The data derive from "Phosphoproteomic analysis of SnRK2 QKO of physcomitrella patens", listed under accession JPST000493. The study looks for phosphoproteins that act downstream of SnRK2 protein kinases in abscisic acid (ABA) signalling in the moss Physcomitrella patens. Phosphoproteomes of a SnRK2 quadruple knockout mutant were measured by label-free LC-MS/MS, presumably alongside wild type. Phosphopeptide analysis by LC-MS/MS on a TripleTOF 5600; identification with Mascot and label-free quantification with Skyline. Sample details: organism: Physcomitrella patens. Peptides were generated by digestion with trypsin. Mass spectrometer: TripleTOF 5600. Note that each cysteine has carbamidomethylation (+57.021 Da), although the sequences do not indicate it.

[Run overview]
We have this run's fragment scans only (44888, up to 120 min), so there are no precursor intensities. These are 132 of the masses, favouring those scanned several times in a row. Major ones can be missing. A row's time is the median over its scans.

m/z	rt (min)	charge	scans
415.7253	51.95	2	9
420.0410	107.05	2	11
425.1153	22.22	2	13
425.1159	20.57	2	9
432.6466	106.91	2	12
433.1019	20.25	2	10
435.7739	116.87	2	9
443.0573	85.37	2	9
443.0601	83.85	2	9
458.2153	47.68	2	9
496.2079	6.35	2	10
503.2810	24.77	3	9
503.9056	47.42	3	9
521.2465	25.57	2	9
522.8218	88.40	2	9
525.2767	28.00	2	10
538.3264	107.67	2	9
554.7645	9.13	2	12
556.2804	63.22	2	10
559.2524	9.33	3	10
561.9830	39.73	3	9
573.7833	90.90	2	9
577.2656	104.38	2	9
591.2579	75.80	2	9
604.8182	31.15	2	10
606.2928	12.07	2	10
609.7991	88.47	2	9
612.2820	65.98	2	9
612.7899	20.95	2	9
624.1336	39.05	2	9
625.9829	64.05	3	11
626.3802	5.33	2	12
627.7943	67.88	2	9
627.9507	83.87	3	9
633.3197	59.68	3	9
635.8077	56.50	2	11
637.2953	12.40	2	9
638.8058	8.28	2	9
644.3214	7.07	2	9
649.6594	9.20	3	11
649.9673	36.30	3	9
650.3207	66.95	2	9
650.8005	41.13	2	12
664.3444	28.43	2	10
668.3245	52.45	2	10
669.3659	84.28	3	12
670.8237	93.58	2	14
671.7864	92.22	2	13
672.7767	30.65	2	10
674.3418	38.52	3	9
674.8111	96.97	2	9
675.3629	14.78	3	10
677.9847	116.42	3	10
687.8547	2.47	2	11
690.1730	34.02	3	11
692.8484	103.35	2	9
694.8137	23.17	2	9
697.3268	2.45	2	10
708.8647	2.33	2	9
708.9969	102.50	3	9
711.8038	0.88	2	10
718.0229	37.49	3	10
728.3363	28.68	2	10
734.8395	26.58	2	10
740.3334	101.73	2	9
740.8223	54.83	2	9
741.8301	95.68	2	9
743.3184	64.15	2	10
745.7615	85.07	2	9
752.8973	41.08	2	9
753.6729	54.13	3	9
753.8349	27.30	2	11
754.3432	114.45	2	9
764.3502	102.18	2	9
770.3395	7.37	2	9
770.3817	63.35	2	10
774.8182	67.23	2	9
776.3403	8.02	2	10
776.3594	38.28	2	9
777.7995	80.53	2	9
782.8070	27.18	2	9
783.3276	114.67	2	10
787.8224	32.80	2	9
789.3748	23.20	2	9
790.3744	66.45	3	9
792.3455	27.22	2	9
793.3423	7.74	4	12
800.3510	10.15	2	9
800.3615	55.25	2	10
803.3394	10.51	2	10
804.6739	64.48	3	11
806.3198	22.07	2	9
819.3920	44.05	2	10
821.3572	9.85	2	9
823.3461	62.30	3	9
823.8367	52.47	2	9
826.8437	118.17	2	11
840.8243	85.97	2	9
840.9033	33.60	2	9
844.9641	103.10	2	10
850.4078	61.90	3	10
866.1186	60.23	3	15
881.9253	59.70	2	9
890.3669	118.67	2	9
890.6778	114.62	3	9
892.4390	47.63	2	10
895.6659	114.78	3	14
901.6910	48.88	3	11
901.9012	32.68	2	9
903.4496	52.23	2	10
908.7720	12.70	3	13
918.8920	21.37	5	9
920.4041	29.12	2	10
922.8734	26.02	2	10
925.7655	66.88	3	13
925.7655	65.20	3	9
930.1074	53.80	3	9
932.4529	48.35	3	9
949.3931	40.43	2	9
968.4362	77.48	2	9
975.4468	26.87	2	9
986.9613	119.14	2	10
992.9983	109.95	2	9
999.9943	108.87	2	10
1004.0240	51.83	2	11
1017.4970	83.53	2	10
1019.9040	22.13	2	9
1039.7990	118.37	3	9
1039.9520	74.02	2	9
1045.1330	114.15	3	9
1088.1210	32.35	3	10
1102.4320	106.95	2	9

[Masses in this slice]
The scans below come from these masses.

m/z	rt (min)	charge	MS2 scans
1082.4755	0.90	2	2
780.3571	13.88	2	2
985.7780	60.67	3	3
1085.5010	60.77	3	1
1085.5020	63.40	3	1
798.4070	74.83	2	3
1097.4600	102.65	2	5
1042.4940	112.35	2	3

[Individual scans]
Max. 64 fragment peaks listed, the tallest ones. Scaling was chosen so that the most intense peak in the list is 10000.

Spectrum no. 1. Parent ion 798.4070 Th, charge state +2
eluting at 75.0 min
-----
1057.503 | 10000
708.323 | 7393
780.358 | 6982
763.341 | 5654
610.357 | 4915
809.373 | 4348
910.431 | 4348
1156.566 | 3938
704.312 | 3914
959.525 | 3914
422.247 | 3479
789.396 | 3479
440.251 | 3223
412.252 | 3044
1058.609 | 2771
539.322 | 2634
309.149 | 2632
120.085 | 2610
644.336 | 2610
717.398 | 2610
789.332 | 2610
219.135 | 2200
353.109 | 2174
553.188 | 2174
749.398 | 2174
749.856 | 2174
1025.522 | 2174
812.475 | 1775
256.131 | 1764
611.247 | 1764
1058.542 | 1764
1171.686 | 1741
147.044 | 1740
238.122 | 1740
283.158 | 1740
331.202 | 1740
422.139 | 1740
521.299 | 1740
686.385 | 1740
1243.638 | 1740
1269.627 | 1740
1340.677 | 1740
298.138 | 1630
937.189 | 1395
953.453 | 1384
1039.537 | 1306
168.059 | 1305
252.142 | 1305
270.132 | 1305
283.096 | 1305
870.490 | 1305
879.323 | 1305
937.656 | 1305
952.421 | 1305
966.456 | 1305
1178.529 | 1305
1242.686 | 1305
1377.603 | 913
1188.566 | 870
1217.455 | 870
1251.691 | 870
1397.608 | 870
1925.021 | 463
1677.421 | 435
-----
Ion assignments: 331.202 y3, 708.323 y6, 809.373 y7, 910.431 y8, 1057.503 y9, 1156.566 y10, 1269.627 y11, 1340.677 y12, 256.131 b3, 440.251 b5, 539.322 b6, 686.385 b7, 610.357 y6-H3PO4, 959.525 y9-H3PO4, 1058.609 y10-H3PO4, 1171.686 y11-H3PO4, 1242.686 y12-H3PO4, 238.122 b3-H2O, 422.247 b5-H2O, 521.299 b6-H2O, 789.396 prec-H2O^2
Call: GPTALVFTTPIS(ph)PSK (90%); or GPTALVFTTPISPS(ph)K (10%)
The doubt is over which residue is modified.

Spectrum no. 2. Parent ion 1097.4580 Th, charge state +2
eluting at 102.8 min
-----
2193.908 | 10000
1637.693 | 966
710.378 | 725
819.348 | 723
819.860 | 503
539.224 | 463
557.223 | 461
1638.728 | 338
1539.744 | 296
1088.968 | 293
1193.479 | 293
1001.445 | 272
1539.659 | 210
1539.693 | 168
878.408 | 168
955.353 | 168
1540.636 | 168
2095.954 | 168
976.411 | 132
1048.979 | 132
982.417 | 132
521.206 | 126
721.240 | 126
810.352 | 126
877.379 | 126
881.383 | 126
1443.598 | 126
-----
Ion assignments: 710.378 y8, 877.379 y9, 1193.479 y13, 1443.598 y15, 1540.636 y16, 1637.693 y17, 819.348 y17^2, 976.411 y21^2, 557.223 b8, 1001.445 b12, 1539.693 y17-H3PO4, 810.352 y17-H2O^2, 539.224 b8-H2O, 2193.908 prec
Call: GGAGGEGAPPSYGGSDS(ph)PPSGAGPK (85%)

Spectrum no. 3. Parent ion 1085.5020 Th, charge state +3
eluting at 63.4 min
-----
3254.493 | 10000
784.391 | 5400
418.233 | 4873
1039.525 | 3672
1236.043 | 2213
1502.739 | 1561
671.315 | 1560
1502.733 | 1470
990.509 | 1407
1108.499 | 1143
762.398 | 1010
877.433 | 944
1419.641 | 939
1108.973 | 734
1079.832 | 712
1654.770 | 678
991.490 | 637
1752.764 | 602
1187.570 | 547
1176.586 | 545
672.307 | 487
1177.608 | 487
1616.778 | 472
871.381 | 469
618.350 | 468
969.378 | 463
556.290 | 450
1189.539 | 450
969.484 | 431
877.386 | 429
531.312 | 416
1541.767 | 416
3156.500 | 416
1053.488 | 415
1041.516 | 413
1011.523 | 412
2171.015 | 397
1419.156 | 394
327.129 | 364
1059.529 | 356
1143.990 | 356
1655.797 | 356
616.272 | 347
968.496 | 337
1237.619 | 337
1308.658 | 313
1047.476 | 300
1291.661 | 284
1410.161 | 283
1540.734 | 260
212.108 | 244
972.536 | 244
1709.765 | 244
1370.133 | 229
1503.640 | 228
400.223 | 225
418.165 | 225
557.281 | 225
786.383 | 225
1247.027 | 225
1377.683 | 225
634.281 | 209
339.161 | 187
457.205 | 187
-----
Ion assignments: 418.233 y4, 531.312 y5, 618.350 y6, 762.398 y8, 877.433 y9, 990.509 y10, 1291.661 y13, 1502.733 y15, 1616.778 y16, 1108.499 y21^2, 1143.990 y22^2, 1236.043 y24^2, 556.290 b5, 671.315 b6, 784.391 b7, 968.496 b9, 1039.525 b10, 1237.619 b12, 1308.658 b13, 1752.764 b16, 1189.539 b22^2, 1247.027 b23^2, 1419.156 b27^2, 400.223 y4-H2O, 1377.683 b14-H3PO4, 1540.734 b15-H3PO4, 1654.770 b16-H3PO4, 1370.133 b27-H3PO4^2, 1011.523 a10, 1079.832 prec-NH3^3, 3254.493 prec, 327.129 PND internal
Call: RGNEVDIPSAPTAS(ph)YNPNDSVLDGSSLPSSK (95%)

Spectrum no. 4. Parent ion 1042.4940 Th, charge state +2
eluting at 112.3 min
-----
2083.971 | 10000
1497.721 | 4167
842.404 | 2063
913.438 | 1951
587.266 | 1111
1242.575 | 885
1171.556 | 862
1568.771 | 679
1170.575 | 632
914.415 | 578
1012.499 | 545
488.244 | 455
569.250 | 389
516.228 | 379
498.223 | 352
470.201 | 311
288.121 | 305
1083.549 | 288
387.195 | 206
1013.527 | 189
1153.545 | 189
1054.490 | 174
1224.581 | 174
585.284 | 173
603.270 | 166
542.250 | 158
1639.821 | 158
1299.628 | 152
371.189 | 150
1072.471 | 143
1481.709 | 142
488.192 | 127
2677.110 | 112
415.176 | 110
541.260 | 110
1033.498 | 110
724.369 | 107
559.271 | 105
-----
Ion assignments: 387.195 y3, 488.244 y4, 603.270 y5, 842.404 y8, 913.438 y9, 1012.499 y10, 1083.549 y11, 1170.575 y12, 1299.628 y13, 1497.721 y15, 1568.771 y16, 1639.821 y17, 516.228 b5, 587.266 b6, 914.415 b9, 1072.471 b11, 1171.556 b12, 1242.575 b13, 1481.709 b16, 498.223 b5-H2O, 569.250 b6-H2O, 1153.545 b12-H2O, 1224.581 b13-H2O, 559.271 a6, 1033.498 prec-H2O^2, 2083.971 prec, 288.121 SEA internal, 585.284 PTESAV internal
Call: EVSEAAPTESAVAPAADTPDR (99%)

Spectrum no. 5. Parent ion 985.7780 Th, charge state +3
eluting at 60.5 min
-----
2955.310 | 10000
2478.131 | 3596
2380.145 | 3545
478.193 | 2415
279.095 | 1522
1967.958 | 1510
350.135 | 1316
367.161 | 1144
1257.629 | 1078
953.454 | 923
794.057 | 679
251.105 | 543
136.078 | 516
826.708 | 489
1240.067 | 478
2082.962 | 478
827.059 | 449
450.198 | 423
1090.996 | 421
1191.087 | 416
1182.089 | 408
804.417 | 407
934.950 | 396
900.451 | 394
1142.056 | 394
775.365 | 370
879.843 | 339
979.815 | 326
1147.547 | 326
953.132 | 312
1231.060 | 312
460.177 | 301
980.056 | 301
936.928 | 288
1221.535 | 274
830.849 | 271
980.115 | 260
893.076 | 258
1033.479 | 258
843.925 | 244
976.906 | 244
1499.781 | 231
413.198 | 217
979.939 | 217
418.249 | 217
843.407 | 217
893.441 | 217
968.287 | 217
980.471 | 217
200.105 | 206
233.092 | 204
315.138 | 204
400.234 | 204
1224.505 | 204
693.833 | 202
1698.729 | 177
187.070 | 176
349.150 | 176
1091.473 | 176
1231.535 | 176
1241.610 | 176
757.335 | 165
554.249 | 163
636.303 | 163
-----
Ion assignments: 636.303 y5, 1257.629 y11, 693.833 y12^2, 1499.781 y13, 843.407 y15^2, 900.451 y16^2, 1033.479 y18^2, 1090.996 y19^2, 1147.547 y20^2, 2478.131 y22, 893.076 y24^3, 279.095 b2, 350.135 b3, 478.193 b4, 775.365 b7, 934.950 y17-H3PO4^2, 1967.958 y18-H3PO4, 2082.962 y19-H3PO4, 1142.056 y21-H3PO4^2, 2380.145 y22-H3PO4, 1231.060 y22-NH3^2, 460.177 b4-H2O, 251.105 a2, 450.198 a4, 953.132 prec-H3PO4^3, 980.115 prec-NH3^3, 2955.310 prec, 187.070 DA internal, 200.105 AQ internal, 136.078 Y immonium
Call: YDAQPSLDVS(ph)NGEIEPAERPAWSSTR (99%)

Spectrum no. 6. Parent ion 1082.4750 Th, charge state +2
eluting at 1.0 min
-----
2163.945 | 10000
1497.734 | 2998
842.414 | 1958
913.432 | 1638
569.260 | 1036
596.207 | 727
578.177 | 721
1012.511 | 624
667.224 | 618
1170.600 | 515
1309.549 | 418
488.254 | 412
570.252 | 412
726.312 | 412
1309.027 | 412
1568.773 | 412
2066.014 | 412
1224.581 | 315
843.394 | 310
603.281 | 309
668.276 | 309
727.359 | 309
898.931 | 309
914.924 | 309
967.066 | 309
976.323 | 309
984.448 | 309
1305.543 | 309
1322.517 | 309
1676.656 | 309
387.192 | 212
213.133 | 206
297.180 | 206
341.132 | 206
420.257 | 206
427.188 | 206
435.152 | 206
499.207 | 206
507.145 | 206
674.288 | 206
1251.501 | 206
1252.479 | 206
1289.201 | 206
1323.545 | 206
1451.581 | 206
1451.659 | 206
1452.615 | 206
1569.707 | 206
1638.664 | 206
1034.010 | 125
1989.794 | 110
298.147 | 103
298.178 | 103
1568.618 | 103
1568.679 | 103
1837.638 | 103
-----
Relative to scan 4, the neutral mass is about 79.96 Da heavier. The peaks in common include that scan's y4, y5, y8, y9, y10, y12, y15 and y16. Moved by the same mass: that scan's b6 to 667.224, b12 to 1251.501.
Ion assignments: 387.192 y3, 488.254 y4, 603.281 y5, 842.414 y8, 913.432 y9, 1012.511 y10, 1170.600 y12, 1497.734 y15, 1568.773 y16, 596.207 b5, 667.224 b6, 1251.501 b12, 1989.794 b20, 298.147 b3-H3PO4, 427.188 b4-H3PO4, 507.145 b4-H2O, 578.177 b5-H2O, 569.260 b6-H3PO4, 1224.581 b13-H3PO4
Call: EVS(ph)EAAPTESAVAPAADTPDR (99%)

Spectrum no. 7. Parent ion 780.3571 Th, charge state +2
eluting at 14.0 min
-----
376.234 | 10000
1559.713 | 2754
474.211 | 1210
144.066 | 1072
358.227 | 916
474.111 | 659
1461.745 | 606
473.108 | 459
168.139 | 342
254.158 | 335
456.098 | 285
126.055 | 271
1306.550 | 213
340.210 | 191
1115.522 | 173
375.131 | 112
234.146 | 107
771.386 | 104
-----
Ion assignments: 234.146 y2, 1306.550 y12, 254.158 b2, 771.386 b8-NH3, 1115.522 b11-H3PO4, 1559.713 prec
Call: RPSFSAAAT(ph)EDLSK (20%); or RPSFS(ph)AAATEDLSK (20%); or RPS(ph)FSAAATEDLSK (15%)
The doubt is over which residue is modified.

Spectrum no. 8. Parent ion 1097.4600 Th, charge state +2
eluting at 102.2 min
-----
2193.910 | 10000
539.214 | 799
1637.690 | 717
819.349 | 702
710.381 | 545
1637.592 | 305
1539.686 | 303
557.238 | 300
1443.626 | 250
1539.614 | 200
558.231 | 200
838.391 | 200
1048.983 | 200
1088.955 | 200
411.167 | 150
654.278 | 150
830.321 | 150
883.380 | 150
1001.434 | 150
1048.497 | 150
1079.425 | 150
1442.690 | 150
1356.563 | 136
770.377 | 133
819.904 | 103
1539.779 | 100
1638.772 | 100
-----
Same precursor as scan 2. The peaks in common include scan 2's b12, y8, y17 and y17^2.
Ion assignments: 710.381 y8, 1079.425 y11, 1356.563 y14, 1637.690 y17, 819.349 y17^2, 883.380 y19^2, 557.238 b8, 654.278 b9, 1001.434 b12, 1539.686 y17-H3PO4, 411.167 b6-H2O, 539.214 b8-H2O, 1088.955 prec-NH3^2, 2193.910 prec
Call: GGAGGEGAPPSYGGSDS(ph)PPSGAGPK (70%); or GGAGGEGAPPSYGGS(ph)DSPPSGAGPK (20%)
The doubt is over which residue is modified.

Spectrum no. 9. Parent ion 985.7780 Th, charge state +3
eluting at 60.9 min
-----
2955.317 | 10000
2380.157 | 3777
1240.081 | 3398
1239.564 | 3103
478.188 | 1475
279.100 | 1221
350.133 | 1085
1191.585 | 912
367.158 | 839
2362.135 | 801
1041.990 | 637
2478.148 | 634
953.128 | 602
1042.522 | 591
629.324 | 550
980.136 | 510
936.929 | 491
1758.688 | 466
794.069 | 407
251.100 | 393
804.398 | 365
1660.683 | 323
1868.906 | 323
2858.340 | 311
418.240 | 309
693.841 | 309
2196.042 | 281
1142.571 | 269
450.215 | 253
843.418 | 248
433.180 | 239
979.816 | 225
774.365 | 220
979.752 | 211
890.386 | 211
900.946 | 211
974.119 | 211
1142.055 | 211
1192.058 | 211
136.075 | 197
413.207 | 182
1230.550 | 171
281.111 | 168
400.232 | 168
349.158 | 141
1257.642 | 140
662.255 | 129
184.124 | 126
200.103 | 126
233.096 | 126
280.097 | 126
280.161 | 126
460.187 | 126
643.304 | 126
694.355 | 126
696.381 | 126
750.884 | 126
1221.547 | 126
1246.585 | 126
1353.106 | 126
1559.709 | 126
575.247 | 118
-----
Same precursor as scan 5 and at about the same time. The peaks in common include scan 5's b2, b3, b4, y11, y12^2, y15^2 and y22.
Ion assignments: 804.398 y7, 1257.642 y11, 629.324 y11^2, 693.841 y12^2, 843.418 y15^2, 2478.148 y22, 1239.564 y22^2, 279.100 b2, 350.133 b3, 478.188 b4, 575.247 b5, 890.386 b8, 1142.571 y10-H2O, 1868.906 y17-H3PO4, 1041.990 y19-H3PO4^2, 2196.042 y20-H3PO4, 1142.055 y21-H3PO4^2, 2380.157 y22-H3PO4, 1230.550 y22-H2O^2, 460.187 b4-H2O, 251.100 a2, 953.128 prec-H3PO4^3, 2955.317 prec, 200.103 AQ internal, 136.075 Y immonium
Call: YDAQPSLDVS(ph)NGEIEPAERPAWSSTR (90%)

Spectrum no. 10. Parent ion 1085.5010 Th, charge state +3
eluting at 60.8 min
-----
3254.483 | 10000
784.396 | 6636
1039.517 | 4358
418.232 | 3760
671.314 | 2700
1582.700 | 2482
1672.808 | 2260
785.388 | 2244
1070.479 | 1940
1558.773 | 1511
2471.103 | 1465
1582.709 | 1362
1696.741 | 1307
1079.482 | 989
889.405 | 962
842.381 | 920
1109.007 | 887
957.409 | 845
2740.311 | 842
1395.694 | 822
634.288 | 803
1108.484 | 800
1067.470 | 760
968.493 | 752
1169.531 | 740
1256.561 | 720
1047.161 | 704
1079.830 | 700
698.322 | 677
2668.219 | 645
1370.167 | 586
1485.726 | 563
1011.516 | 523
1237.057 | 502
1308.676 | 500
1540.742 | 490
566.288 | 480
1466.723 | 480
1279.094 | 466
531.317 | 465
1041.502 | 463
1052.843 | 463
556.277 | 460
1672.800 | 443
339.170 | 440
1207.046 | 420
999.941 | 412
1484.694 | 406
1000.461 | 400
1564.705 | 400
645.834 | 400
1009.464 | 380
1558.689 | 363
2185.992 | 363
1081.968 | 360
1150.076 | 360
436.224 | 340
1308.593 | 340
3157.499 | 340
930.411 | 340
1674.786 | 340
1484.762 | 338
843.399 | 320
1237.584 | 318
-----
The same precursor as scan 3, but 3 min earlier. A modification may sit on another residue here, which would move the fragments between the two sites. Shared peaks include scan 3's b6, b7, b9, b10, b13, y4, y5 and y21^2.
Ion assignments: 418.232 y4, 531.317 y5, 698.322 y6, 842.381 y8, 957.409 y9, 1070.479 y10, 1169.531 y11, 1256.561 y12, 1582.700 y15, 1696.741 y16, 930.411 y17^2, 1108.484 y21^2, 2471.103 y24, 556.277 b5, 671.314 b6, 784.396 b7, 968.493 b9, 1039.517 b10, 1308.676 b13, 1395.694 b14, 1558.773 b15, 1672.800 b16, 1207.046 b23^2, 1279.094 b25^2, 1564.705 y15-H2O, 645.834 b13-H2O^2, 1540.742 b15-H2O, 1370.167 b27-H3PO4^2, 1052.843 prec-H3PO4^3, 1079.482 prec-H2O^3, 1079.830 prec-NH3^3, 3254.483 prec, 634.288 PTASYN internal
Call: RGNEVDIPSAPTASYNPNDSVLDGSS(ph)LPSSK (85%); or RGNEVDIPSAPTASYNPNDSVLDGS(ph)SLPSSK (10%)
The doubt is over which residue is modified.

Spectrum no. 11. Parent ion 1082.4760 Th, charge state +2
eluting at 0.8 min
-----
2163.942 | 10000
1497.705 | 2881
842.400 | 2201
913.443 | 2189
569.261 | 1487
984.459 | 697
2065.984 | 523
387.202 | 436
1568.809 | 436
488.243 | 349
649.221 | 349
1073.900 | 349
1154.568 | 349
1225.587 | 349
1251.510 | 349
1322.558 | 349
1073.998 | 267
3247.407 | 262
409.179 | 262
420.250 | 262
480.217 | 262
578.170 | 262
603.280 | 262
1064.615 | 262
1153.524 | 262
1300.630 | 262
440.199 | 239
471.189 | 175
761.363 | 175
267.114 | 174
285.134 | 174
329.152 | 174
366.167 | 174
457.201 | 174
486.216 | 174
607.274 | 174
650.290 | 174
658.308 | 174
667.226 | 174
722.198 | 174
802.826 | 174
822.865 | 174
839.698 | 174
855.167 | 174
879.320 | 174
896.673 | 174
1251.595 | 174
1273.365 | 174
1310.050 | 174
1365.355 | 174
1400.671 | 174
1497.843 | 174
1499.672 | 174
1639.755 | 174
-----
Same precursor as scan 6 and at about the same time. The peaks in common include scan 6's b6, b12, y3, y4, y5, y8, y9 and y15.
Ion assignments: 387.202 y3, 488.243 y4, 603.280 y5, 842.400 y8, 913.443 y9, 1400.671 y14, 1497.705 y15, 667.226 b6, 1251.510 b12, 1322.558 b13, 569.261 b6-H3PO4, 649.221 b6-H2O, 1153.524 b12-H3PO4, 2163.942 prec, 486.216 PTESA internal
Call: EVS(ph)EAAPTESAVAPAADTPDR (90%)

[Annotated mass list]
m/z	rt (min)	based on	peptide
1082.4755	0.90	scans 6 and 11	EVS(ph)EAAPTESAVAPAADTPDR
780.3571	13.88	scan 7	RPSFSAAAT(ph)EDLSK (only a guess)
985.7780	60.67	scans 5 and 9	YDAQPSLDVS(ph)NGEIEPAERPAWSSTR
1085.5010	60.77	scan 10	RGNEVDIPSAPTASYNPNDSVLDGSS(ph)LPSSK (site uncertain)
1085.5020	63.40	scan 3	RGNEVDIPSAPTAS(ph)YNPNDSVLDGSSLPSSK
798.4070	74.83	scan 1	GPTALVFTTPIS(ph)PSK (site uncertain)
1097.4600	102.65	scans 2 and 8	GGAGGEGAPPSYGGSDS(ph)PPSGAGPK
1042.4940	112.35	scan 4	EVSEAAPTESAVAPAADTPDR